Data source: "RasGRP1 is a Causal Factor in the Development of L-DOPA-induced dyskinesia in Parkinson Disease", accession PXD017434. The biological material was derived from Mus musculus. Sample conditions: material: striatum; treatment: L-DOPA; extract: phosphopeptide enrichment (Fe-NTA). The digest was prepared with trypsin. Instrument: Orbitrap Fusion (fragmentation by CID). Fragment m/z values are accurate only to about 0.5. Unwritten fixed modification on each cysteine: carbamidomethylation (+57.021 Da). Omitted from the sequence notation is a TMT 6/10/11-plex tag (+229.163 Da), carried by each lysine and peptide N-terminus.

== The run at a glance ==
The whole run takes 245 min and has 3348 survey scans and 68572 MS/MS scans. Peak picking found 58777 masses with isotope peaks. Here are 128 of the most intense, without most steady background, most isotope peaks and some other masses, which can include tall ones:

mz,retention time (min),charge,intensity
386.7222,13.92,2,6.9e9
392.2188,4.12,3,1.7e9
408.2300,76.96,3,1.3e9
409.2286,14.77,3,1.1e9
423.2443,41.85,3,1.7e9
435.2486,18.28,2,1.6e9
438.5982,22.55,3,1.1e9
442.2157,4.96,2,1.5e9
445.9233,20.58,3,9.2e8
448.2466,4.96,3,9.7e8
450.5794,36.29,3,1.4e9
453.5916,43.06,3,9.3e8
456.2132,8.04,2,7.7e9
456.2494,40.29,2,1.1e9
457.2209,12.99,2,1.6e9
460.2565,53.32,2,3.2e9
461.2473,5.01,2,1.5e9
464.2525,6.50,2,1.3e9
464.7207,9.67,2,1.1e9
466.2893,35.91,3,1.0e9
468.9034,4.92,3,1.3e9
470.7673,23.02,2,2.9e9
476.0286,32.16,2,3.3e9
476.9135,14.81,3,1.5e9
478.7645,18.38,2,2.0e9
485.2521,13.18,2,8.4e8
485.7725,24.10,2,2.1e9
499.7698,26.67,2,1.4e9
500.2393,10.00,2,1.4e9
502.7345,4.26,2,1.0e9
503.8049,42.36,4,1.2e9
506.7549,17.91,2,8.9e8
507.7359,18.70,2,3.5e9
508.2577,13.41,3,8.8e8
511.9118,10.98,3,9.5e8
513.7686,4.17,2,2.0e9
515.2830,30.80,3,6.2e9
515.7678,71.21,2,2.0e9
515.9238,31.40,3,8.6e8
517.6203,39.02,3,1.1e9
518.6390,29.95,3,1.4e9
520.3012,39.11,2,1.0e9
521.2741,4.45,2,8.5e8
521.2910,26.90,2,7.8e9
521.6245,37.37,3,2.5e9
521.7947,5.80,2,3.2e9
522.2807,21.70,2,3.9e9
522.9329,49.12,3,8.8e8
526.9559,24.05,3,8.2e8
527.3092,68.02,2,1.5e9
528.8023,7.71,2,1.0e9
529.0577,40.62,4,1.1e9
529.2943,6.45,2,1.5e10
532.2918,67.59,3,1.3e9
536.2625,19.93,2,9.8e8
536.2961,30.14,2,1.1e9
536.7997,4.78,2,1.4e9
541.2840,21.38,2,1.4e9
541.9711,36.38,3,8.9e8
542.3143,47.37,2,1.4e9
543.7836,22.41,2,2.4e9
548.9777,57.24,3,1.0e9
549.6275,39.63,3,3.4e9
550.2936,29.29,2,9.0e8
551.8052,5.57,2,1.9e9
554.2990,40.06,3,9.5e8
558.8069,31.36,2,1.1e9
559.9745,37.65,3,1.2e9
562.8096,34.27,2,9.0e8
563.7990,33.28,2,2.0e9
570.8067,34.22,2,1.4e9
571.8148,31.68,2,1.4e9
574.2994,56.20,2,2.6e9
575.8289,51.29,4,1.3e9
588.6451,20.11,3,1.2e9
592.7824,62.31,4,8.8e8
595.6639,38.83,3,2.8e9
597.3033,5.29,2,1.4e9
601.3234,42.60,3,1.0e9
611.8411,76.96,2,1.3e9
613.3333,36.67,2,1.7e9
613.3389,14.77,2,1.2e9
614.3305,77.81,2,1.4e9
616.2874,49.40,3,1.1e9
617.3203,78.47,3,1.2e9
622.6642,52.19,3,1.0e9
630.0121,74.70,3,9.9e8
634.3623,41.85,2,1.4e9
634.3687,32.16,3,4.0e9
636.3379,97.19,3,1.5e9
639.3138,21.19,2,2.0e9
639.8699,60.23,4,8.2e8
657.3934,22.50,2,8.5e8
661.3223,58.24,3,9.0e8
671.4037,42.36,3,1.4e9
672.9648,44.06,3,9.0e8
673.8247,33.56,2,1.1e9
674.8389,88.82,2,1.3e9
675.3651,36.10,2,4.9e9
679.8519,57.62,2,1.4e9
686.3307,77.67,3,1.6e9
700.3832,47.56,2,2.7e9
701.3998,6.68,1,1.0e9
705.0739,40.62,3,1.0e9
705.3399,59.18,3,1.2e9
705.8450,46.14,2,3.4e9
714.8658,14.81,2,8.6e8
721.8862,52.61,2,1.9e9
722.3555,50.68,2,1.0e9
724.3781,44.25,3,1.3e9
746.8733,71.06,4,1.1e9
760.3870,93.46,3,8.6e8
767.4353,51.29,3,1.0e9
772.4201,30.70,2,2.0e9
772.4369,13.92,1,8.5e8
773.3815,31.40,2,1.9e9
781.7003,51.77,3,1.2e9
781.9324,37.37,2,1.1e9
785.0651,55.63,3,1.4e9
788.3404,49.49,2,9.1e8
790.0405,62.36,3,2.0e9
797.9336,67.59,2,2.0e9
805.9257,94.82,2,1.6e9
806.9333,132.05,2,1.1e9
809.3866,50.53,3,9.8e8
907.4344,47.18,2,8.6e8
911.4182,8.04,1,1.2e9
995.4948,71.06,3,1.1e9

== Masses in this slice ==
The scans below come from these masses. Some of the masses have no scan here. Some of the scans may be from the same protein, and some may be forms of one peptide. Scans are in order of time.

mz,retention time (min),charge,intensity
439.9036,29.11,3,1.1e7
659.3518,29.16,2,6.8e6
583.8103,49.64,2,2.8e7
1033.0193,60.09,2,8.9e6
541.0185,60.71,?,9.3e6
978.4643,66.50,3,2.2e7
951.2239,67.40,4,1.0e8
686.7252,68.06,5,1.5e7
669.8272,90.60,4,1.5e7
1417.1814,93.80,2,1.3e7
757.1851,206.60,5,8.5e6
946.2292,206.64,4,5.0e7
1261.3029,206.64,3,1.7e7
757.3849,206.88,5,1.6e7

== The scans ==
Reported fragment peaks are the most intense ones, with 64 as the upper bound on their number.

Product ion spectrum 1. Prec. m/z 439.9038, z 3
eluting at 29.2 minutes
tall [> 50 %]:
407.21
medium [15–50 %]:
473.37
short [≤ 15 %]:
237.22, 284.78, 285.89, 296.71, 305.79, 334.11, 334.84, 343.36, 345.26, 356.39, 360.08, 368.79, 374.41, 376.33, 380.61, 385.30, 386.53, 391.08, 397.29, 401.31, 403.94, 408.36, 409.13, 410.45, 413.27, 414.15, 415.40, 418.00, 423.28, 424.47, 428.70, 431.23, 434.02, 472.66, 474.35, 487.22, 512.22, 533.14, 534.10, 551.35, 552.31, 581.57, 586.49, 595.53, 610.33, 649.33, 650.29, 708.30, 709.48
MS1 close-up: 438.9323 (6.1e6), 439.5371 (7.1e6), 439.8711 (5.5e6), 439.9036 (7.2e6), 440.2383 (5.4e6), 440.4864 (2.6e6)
First choice: DS[+79.9663]PVHPK (99%)
Labelled peaks: 407.21 (precursor-98^3) | 473.37 (y2) | 423.28 (b5^2) | 374.41 (b5-98^2) | 403.94 (y5^2) | 305.79 (b4-98^2 or y3^2) | 708.30 (b4) | 474.35 (y2 iso1) | 345.26 (b1) | 512.22 (b2)

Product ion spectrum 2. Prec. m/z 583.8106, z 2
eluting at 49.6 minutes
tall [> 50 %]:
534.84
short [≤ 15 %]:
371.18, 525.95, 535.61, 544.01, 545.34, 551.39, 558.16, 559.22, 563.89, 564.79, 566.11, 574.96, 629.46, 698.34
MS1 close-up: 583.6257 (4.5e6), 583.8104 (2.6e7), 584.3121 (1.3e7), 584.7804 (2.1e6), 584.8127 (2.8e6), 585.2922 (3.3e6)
First choice: ANTLS[+79.9663]PVR (35%)
Labelled peaks: 534.84 (precursor-98^2) | 371.18 (y3) | 574.96 (precursor-18^2) | 698.34 (b5-98)

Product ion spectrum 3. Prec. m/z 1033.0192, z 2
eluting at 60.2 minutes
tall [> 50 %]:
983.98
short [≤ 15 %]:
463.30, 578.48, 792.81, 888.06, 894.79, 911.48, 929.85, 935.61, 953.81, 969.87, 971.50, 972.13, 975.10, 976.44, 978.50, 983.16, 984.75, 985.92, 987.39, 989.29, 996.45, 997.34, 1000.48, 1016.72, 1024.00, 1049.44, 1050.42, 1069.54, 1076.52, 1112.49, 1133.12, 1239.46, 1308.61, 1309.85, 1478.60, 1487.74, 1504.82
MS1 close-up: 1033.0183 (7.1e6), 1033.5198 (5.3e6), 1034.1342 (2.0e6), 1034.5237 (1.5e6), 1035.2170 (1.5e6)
First choice: KSLS[+79.9663]DSESDDSK (45%) / KS[+79.9663]LSDSESDDSK (25%) / KSLSDS[+79.9663]ESDDSK (10%)
These differ only in where the modification sits.
Labelled peaks under the best match: 983.98 (precursor-98^2) | 996.45 (y7) | 463.30 (y2) | 1504.82 (b10-98) | 1069.54 (b5) | 997.34 (y7 iso1) | 971.50 (b5-98) | 578.48 (y3)

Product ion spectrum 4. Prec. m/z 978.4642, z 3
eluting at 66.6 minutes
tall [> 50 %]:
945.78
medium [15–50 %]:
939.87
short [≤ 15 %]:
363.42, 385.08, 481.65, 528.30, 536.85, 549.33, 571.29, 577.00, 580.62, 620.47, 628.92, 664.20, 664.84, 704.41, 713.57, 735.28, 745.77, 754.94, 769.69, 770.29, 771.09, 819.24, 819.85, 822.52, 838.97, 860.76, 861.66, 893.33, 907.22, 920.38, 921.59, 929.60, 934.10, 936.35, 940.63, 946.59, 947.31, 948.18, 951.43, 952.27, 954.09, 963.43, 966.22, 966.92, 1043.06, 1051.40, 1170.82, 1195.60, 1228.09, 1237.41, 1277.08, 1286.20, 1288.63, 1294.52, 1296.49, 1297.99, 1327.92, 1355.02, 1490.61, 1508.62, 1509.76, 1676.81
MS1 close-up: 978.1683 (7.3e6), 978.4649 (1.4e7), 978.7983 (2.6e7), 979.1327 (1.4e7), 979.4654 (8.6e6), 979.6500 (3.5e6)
First choice: KLS[+79.9663]SSESPAPDTGSSAASGEADTSR (45%) / KLSS[+79.9663]SESPAPDTGSSAASGEADTSR (20%) / KLSSS[+79.9663]ESPAPDTGSSAASGEADTSR (15%) / KLSSSES[+79.9663]PAPDTGSSAASGEADTSR (15%)
These differ only in where the modification sits.
Labelled peaks under the best match: 945.78 (precursor-98^3) | 620.47 (b7-18^2) | 1508.62 (y16) | 1296.49 (y14) | 1051.40 (y11) | 1286.20 (b22^2) | 1676.81 (y18) | 754.94 (y16^2) | 893.33 (y9) | 838.97 (y18^2) | 628.92 (b8-98^2) | 1195.60 (y13) | 536.85 (b6-98^2) | 735.28 (y7) | 1509.76 (y16 iso1) | 770.29 (b11-98^2) | 549.33 (y5) | 1490.61 (y16-18)

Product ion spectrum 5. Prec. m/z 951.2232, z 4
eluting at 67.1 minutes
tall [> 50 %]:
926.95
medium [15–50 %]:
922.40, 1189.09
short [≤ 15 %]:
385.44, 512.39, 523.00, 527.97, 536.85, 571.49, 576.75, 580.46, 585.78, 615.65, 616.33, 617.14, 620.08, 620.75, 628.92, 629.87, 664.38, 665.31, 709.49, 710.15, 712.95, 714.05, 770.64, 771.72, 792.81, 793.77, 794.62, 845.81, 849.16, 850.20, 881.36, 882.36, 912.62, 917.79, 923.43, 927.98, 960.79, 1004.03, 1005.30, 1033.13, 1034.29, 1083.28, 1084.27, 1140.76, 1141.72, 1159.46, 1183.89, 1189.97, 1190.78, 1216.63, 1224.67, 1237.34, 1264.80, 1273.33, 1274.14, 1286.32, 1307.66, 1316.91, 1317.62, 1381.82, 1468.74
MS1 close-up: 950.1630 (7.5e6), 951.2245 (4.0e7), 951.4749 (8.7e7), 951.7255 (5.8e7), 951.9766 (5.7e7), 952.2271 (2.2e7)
First choice: KLS[+79.9663]SSESPAPDTGSSAASGEADTSRPGTQQK (25%) / KLSS[+79.9663]SESPAPDTGSSAASGEADTSRPGTQQK (20%) / KLSSSES[+79.9663]PAPDTGSSAASGEADTSRPGTQQK (20%) / KLSSS[+79.9663]ESPAPDTGSSAASGEADTSRPGTQQK (20%)
These differ only in where the modification sits.
Labelled peaks under the best match: 926.95 (precursor-98^4) | 1189.09 (y22^2) | 1273.33 (y24^2) | 1083.28 (y20^2) | 664.38 (b9-98^2) | 1316.91 (y25^2) | 385.44 (b3-98^2) | 536.85 (b6-98^2) | 580.46 (b7-98^2) | 770.64 (b11-98^2) | 1224.67 (y23^2) | 960.79 (y17^2) | 616.33 (y9^2) | 1237.34 (b22-98^2) | 628.92 (b8-98^2) | 1286.32 (b22^2) | 881.36 (y15^2)

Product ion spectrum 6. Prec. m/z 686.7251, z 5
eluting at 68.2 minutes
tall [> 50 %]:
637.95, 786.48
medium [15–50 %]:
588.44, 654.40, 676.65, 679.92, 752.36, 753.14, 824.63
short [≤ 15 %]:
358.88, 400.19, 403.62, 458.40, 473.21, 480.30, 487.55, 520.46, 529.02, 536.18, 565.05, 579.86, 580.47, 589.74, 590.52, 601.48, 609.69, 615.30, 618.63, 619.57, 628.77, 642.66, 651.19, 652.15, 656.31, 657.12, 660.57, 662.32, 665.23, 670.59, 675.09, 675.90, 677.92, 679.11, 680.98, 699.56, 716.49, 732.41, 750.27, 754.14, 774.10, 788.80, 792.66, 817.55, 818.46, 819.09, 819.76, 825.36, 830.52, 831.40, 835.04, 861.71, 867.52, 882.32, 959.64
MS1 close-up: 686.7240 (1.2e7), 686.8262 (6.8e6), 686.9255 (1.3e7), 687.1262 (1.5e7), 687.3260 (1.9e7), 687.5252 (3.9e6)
First choice: AVSNDNEDTN[+0.9840]GDGVHEITSRDS[+79.9663]PVHPK (35%)
Labelled peaks: 637.95 (y14^3) | 786.48 (y19^3) | 824.63 (y20^3) | 588.44 (b9^2) | 400.19 (b2) | 480.30 (b7^2) | 716.49 (b5) | 867.52 (y21^3) | 601.48 (b4) | 830.52 (b6) | 473.21 (y2)

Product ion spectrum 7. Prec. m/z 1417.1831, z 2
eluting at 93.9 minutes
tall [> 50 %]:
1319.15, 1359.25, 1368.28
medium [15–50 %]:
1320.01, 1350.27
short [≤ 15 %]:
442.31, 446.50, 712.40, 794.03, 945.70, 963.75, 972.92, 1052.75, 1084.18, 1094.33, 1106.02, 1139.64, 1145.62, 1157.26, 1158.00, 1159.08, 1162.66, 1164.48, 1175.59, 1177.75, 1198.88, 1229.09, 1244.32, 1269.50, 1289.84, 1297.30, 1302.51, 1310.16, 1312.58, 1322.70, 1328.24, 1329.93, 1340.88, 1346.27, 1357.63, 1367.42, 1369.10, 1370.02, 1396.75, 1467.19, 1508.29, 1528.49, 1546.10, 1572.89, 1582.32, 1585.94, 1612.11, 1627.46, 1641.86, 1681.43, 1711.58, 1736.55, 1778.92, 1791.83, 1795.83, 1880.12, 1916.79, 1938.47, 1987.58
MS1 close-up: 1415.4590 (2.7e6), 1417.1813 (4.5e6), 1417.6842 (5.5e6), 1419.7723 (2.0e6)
First choice: TDHGAEIVYKS[+79.9663]PVVSGDTS[+79.9663]PR (70%) / TDHGAEIVYKS[+79.9663]PVVSGDT[+79.9663]SPR (15%)
These differ only in where the modification sits.
Labelled peaks under the best match: 1368.28 (precursor-98^2) | 1641.86 (b11-98) | 1572.89 (b10) | 1145.62 (y19-98^2) | 712.40 (y6) | 442.31 (y4-98)

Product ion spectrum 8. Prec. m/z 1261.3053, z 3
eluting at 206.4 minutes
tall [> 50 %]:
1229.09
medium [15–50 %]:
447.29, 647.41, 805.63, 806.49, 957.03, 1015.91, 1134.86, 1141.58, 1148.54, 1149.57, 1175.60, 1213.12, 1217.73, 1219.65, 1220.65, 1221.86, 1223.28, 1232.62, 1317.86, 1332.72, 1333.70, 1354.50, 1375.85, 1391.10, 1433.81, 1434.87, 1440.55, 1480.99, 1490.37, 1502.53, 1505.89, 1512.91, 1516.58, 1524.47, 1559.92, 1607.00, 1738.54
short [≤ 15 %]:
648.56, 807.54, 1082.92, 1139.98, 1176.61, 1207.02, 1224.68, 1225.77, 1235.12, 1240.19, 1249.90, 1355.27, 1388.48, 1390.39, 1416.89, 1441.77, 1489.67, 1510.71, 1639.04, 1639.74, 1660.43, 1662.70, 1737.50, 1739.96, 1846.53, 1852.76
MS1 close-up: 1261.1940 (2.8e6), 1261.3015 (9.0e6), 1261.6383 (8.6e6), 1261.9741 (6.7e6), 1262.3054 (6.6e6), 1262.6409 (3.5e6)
First choice: HLSNVSSTGSIDMVDS[+79.9663]PQLATLADEVSASLAK (45%) / HLSNVSSTGS[+79.9663]IDMVDSPQLATLADEVSASLAK (10%) / HLSNVS[+79.9663]STGSIDMVDSPQLATLADEVSASLAK (10%) / HLSNVSS[+79.9663]TGSIDMVDSPQLATLADEVSASLAK (10%)
These differ only in where the modification sits.
Labelled peaks under the best match: 1229.09 (precursor-98^3) | 805.63 (y6) | 1440.55 (b26-98^2) | 1219.65 (y10) | 647.41 (y4) | 1502.53 (y28-98^2) | 1317.86 (b23^2) | 1332.72 (y11) | 806.49 (y6 iso1) | 1148.54 (y9) | 1433.81 (y12) | 447.29 (y2) | 1489.67 (b26^2) | 1139.98 (b19^2) | 1082.92 (b18^2) | 1639.74 (b14-18) | 648.56 (y4 iso1)

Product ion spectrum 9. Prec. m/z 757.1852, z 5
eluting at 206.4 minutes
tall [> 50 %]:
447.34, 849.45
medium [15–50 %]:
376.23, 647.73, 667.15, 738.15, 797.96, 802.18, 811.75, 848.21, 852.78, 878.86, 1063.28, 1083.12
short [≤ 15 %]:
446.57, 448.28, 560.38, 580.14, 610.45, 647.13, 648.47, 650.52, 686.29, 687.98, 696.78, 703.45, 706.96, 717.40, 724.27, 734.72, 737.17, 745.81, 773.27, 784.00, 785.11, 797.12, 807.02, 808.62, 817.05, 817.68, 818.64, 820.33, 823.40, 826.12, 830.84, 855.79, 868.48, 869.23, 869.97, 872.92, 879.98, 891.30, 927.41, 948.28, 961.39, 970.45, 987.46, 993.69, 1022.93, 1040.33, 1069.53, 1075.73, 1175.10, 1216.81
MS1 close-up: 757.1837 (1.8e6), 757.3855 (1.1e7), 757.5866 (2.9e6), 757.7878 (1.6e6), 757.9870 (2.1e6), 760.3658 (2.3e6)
First choice: HLSNVSSTGSIDMVDS[+79.9663]PQLATLADEVSASLAK (25%) / HLSNVSSTGS[+79.9663]IDMVDSPQLATLADEVSASLAK (20%) / HLSNVSS[+79.9663]TGSIDMVDSPQLATLADEVSASLAK (15%) / HLSNVSST[+79.9663]GSIDMVDSPQLATLADEVSASLAK (10%)
These differ only in where the modification sits.
Labelled peaks under the best match: 447.34 (y2) | 849.45 (b6-18) | 376.23 (y1) | 1063.28 (y18^2) | 667.15 (y11^2) | 1083.12 (b18^2) | 1216.81 (b21-18^2) | 448.28 (y2 iso1) | 970.45 (b16^2 or b17-98^2) | 560.38 (y3) | 610.45 (y10^2) | 1175.10 (b20^2) | 717.40 (y12^2)

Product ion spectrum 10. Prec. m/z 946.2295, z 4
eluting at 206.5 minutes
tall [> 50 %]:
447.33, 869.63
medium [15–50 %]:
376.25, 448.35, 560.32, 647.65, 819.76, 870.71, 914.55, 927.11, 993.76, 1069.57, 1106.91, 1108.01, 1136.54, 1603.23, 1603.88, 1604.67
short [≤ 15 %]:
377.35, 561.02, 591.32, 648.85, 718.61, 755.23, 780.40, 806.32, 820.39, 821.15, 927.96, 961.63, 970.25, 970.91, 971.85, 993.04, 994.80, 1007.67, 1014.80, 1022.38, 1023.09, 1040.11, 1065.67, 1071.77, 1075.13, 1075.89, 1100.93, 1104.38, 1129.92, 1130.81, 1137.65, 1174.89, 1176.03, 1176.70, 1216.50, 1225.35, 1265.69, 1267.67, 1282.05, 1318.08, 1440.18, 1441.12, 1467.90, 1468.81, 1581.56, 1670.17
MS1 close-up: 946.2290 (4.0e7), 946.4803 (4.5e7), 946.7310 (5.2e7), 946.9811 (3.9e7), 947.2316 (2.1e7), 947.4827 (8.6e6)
First choice: HLSNVSSTGS[+79.9663]IDMVDSPQLATLADEVSASLAK (35%) / HLSNVSS[+79.9663]TGSIDMVDSPQLATLADEVSASLAK (25%) / HLSNVS[+79.9663]STGSIDMVDSPQLATLADEVSASLAK (20%) / HLSNVSST[+79.9663]GSIDMVDSPQLATLADEVSASLAK (15%)
These differ only in where the modification sits.
Labelled peaks under the best match: 447.33 (y2) | 869.63 (b14^2) | 647.65 (y4) | 376.25 (y1) | 927.11 (b15^2) | 560.32 (y3) | 448.35 (y2 iso1) | 1282.05 (b22^2) | 1318.08 (b23^2) | 961.63 (b16-18^2) | 648.85 (y4 iso1) | 1176.70 (b21-98^2) | 780.40 (b5) | 1174.89 (b20^2) | 1130.81 (b19-18^2 or y9-18) | 970.91 (b16^2) | 1216.50 (b21-18^2) | 718.61 (y5) | 1440.18 (b26-98^2) | 1023.09 (y18^2) | 591.32 (b10-98^2)

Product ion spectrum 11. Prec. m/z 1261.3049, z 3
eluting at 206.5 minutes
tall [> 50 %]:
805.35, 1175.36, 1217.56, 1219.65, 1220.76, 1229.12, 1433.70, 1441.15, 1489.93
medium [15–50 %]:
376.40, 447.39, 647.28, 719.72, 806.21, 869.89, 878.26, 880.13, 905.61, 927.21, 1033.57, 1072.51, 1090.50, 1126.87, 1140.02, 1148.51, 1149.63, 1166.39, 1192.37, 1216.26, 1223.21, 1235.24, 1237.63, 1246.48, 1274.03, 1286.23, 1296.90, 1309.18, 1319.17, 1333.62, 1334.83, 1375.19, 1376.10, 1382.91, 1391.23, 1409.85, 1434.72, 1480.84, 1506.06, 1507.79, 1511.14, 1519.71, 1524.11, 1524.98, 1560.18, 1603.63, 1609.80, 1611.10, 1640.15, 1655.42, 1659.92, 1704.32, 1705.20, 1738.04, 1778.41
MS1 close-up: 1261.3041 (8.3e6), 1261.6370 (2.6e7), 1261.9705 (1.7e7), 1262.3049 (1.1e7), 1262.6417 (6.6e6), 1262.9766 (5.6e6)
First choice: HLSNVSSTGS[+79.9663]IDMVDSPQLATLADEVSASLAK (30%) / HLSNVSSTGSIDMVDS[+79.9663]PQLATLADEVSASLAK (20%) / HLSNVSST[+79.9663]GSIDMVDSPQLATLADEVSASLAK (15%) / HLS[+79.9663]NVSSTGSIDMVDSPQLATLADEVSASLAK (5%)
These differ only in where the modification sits.
Labelled peaks under the best match: 1229.12 (precursor-98^3) | 1219.65 (y10) | 805.35 (y6) | 1175.36 (b20^2) | 1433.70 (y12) | 1220.76 (y10 iso1) | 1434.72 (y12 iso1) | 647.28 (y4) | 1148.51 (y9) | 1149.63 (y9 iso1) | 1375.19 (b24^2) | 1033.57 (y8) | 1519.71 (b28-98^2) | 1140.02 (b19^2) | 1166.39 (b20-17^2 or b20-18^2) | 806.21 (y6 iso1) | 1524.11 (b27-17^2 or b27-18^2) | 869.89 (b14^2) | 447.39 (y2) | 1072.51 (y19^2) | 1090.50 (b19-98^2)

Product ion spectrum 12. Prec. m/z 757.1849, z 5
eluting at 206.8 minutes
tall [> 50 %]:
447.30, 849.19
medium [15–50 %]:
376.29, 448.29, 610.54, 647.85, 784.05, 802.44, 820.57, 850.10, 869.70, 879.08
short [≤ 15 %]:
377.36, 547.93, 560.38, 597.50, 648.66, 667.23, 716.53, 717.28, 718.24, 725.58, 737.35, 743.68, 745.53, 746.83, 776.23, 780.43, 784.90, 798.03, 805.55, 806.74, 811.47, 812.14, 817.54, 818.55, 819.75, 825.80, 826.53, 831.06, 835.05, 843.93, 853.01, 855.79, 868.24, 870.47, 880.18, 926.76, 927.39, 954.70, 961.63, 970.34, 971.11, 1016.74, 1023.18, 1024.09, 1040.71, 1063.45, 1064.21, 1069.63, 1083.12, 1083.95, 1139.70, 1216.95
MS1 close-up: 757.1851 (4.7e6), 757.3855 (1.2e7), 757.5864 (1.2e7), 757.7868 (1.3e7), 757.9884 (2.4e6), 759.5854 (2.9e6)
First choice: HLSNVSS[+79.9663]TGSIDMVDSPQLATLADEVSASLAK (25%) / HLSNVSST[+79.9663]GSIDMVDSPQLATLADEVSASLAK (20%) / HLSNVSSTGS[+79.9663]IDMVDSPQLATLADEVSASLAK (20%) / HLSNVS[+79.9663]STGSIDMVDSPQLATLADEVSASLAK (15%)
These differ only in where the modification sits.
Labelled peaks under the best match: 447.30 (y2) | 376.29 (y1) | 647.85 (b11-98^2) | 448.29 (y2 iso1) | 869.70 (b14^2) | 610.54 (y10^2) | 1083.12 (b18^2) | 718.24 (y5) | 961.63 (b16-18^2) | 805.55 (y6) | 1023.18 (y18^2) | 377.36 (y1 iso1) | 1139.70 (b19^2) | 560.38 (y3) | 780.43 (b5) | 547.93 (b9-98^2)

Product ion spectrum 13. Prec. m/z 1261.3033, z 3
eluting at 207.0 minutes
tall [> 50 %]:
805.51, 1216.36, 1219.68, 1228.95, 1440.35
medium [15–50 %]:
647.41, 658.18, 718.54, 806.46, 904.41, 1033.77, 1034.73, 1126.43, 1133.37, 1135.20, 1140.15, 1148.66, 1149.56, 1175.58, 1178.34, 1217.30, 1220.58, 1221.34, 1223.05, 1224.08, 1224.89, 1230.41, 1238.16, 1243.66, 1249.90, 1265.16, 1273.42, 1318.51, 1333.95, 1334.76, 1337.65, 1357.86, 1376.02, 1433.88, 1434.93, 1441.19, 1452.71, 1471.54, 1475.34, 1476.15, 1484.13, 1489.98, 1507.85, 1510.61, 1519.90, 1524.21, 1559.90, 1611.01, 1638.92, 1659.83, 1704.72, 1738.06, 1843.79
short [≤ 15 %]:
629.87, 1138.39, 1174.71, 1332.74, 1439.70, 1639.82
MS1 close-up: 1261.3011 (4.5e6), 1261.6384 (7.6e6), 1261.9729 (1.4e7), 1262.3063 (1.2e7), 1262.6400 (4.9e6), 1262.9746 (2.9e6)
First choice: HLSNVSSTGSIDMVDS[+79.9663]PQLATLADEVSASLAK (55%) / HLSNVSSTGS[+79.9663]IDMVDSPQLATLADEVSASLAK (5%) / HLSNVS[+79.9663]STGSIDMVDSPQLATLADEVSASLAK (5%) / HLSNVSS[+79.9663]TGSIDMVDSPQLATLADEVSASLAK (5%)
These differ only in where the modification sits.
Labelled peaks under the best match: 1228.95 (precursor-98^3) | 805.51 (y6) | 1219.68 (y10) | 1220.58 (y10 iso1) | 1452.71 (y27-98^2) | 1126.43 (b20-98^2) | 806.46 (y6 iso1) | 1433.88 (y12) | 1033.77 (y8) | 1148.66 (y9) | 904.41 (y7) | 647.41 (y4) | 1178.34 (y20^2) | 1484.13 (b27-98^2) | 718.54 (y5) | 1439.70 (b25^2) | 1332.74 (y11)

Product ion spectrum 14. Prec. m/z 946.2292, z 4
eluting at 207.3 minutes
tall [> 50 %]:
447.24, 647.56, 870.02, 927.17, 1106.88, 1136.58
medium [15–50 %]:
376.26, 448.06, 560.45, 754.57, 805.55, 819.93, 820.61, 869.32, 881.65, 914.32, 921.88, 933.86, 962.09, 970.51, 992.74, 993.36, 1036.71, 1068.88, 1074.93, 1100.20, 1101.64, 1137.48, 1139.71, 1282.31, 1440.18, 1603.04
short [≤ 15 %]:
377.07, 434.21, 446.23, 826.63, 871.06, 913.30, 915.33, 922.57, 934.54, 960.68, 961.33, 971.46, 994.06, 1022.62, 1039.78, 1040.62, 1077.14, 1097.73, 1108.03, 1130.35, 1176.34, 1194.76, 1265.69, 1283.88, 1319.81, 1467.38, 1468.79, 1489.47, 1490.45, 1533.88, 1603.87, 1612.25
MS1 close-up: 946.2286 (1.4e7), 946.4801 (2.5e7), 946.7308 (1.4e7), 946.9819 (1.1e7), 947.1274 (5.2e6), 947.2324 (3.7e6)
First choice: HLSNVSSTGS[+79.9663]IDMVDSPQLATLADEVSASLAK (35%) / HLSNVSS[+79.9663]TGSIDMVDSPQLATLADEVSASLAK (20%) / HLSNVSST[+79.9663]GSIDMVDSPQLATLADEVSASLAK (15%) / HLSNVS[+79.9663]STGSIDMVDSPQLATLADEVSASLAK (5%)
These differ only in where the modification sits.
Labelled peaks under the best match: 447.24 (y2) | 927.17 (b15^2) | 647.56 (y4) | 376.26 (y1) | 869.32 (b14^2) | 970.51 (b16^2) | 820.61 (b14-98^2) | 560.45 (y3) | 754.57 (b12^2) | 448.06 (y2 iso1) | 1603.04 (y30-98^2 or b29-18^2) | 805.55 (y6) | 1139.71 (b19^2) | 1282.31 (b22^2) | 819.93 (b13^2) | 1489.47 (b26^2) | 377.07 (y1 iso1) | 1612.25 (b29^2) | 434.21 (b6^2)

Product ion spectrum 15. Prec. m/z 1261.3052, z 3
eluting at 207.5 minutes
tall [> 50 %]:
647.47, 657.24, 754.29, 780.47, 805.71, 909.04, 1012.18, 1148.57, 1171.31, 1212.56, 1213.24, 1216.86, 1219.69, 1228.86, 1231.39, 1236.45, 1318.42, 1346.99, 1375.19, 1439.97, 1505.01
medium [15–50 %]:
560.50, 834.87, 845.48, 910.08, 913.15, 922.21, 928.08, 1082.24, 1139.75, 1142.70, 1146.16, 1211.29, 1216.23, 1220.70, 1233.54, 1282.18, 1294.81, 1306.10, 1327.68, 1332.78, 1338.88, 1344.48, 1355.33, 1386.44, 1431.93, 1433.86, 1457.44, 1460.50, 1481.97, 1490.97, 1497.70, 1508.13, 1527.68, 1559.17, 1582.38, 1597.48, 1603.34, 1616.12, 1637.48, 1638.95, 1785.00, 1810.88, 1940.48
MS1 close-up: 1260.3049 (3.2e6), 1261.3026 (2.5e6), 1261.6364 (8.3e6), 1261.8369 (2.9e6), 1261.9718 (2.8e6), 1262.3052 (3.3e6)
First choice: HLSNVSSTGSIDMVDS[+79.9663]PQLATLADEVSASLAK (40%) / HLSNVSSTGS[+79.9663]IDMVDSPQLATLADEVSASLAK (25%) / HLSNVSST[+79.9663]GSIDMVDSPQLATLADEVSASLAK (15%) / HLSNVSS[+79.9663]TGSIDMVDSPQLATLADEVSASLAK (5%)
These differ only in where the modification sits.
Labelled peaks under the best match: 1375.19 (b24^2) | 1219.69 (y10) | 1228.86 (precursor-98^3) | 1439.97 (b25^2) | 1505.01 (y13) | 1148.57 (y9) | 647.47 (y4) | 780.47 (b5) | 1433.86 (y12) | 1282.18 (b22^2) | 1139.75 (b19^2) | 1220.70 (y10 iso1) | 560.50 (y3) | 922.21 (y16^2) | 1332.78 (y11)

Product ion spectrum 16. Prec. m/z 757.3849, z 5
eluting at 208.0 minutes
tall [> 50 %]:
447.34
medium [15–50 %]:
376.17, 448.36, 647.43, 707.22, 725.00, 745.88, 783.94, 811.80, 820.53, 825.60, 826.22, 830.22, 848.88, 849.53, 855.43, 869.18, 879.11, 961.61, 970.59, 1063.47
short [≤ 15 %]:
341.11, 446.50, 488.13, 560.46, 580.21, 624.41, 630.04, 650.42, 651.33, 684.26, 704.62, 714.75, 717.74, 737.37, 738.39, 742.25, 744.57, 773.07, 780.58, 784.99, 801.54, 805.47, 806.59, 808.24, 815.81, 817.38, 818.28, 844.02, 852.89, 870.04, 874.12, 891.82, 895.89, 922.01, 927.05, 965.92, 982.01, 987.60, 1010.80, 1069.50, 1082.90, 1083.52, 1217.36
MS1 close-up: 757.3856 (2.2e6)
First choice: HLSNVSSTGSIDMVDS[+79.9663]PQLATLADEVSASLAK at M+1 (30%) / HLSNVSSTGS[+79.9663]IDMVDSPQLATLADEVSASLAK at M+1 (20%) / HLSNVSS[+79.9663]TGSIDMVDSPQLATLADEVSASLAK at M+1 (10%) / HLSNVSST[+79.9663]GSIDMVDSPQLATLADEVSASLAK at M+1 (10%)
These differ only in where the modification sits.
Labelled peaks under the best match: 447.34 (y2) | 849.53 (b6-18) | 376.17 (y1) | 647.43 (y4) | 448.36 (y2 iso1) | 970.59 (b16^2) | 961.61 (b16-18^2) | 1063.47 (y18^2 or y19-98^2) | 717.74 (y12^2) | 805.47 (y6) | 780.58 (b5) | 560.46 (y3) | 1082.90 (b18^2)

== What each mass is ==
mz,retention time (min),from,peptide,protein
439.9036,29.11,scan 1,DS[+79.9663]PVHPK,Ahi1
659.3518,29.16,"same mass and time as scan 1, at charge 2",DS[+79.9663]PVHPK,Ahi1
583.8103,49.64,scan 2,ANTLS[+79.9663]PVR (only a guess),"Peak1, if the peptide is right"
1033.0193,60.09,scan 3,KSLS[+79.9663]DSESDDSK (site uncertain),Cbx3
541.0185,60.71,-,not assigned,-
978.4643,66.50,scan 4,KLS[+79.9663]SSESPAPDTGSSAASGEADTSR (site uncertain),Kif21a
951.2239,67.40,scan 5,KLS[+79.9663]SSESPAPDTGSSAASGEADTSRPGTQQK (site uncertain),Kif21a
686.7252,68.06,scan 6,AVSNDNEDTN[+0.9840]GDGVHEITSRDS[+79.9663]PVHPK (only a guess),"Ahi1, if the peptide is right"
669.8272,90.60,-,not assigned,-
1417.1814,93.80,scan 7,TDHGAEIVYKS[+79.9663]PVVSGDTS[+79.9663]PR (site uncertain),Mapt
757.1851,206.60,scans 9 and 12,HLSNVSSTGSIDMVDS[+79.9663]PQLATLADEVSASLAK (only a guess),"Mapt, if the peptide is right"
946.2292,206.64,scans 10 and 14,HLSNVSSTGS[+79.9663]IDMVDSPQLATLADEVSASLAK (only a guess),"Mapt, if the peptide is right"
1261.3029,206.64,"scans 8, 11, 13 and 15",HLSNVSSTGSIDMVDS[+79.9663]PQLATLADEVSASLAK (uncertain),"Mapt, if the peptide is right"
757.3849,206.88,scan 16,HLSNVSSTGSIDMVDS[+79.9663]PQLATLADEVSASLAK at M+1 (only a guess),"Mapt, if the peptide is right"

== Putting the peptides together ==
- Scans 4 and 5: 2 peptides of Kinesin-like protein KIF21A (Kif21a, Q9QXL2). These scans cover residues 853-883 of its 1672 residues.
- Scans 7, 10, 12 and 15: 2 peptides of Microtubule-associated protein tau (Mapt, P10637). These scans cover residues 678-730 of its 733 residues. Scans 8, 9, 11, 13, 14 and 16 may belong here too.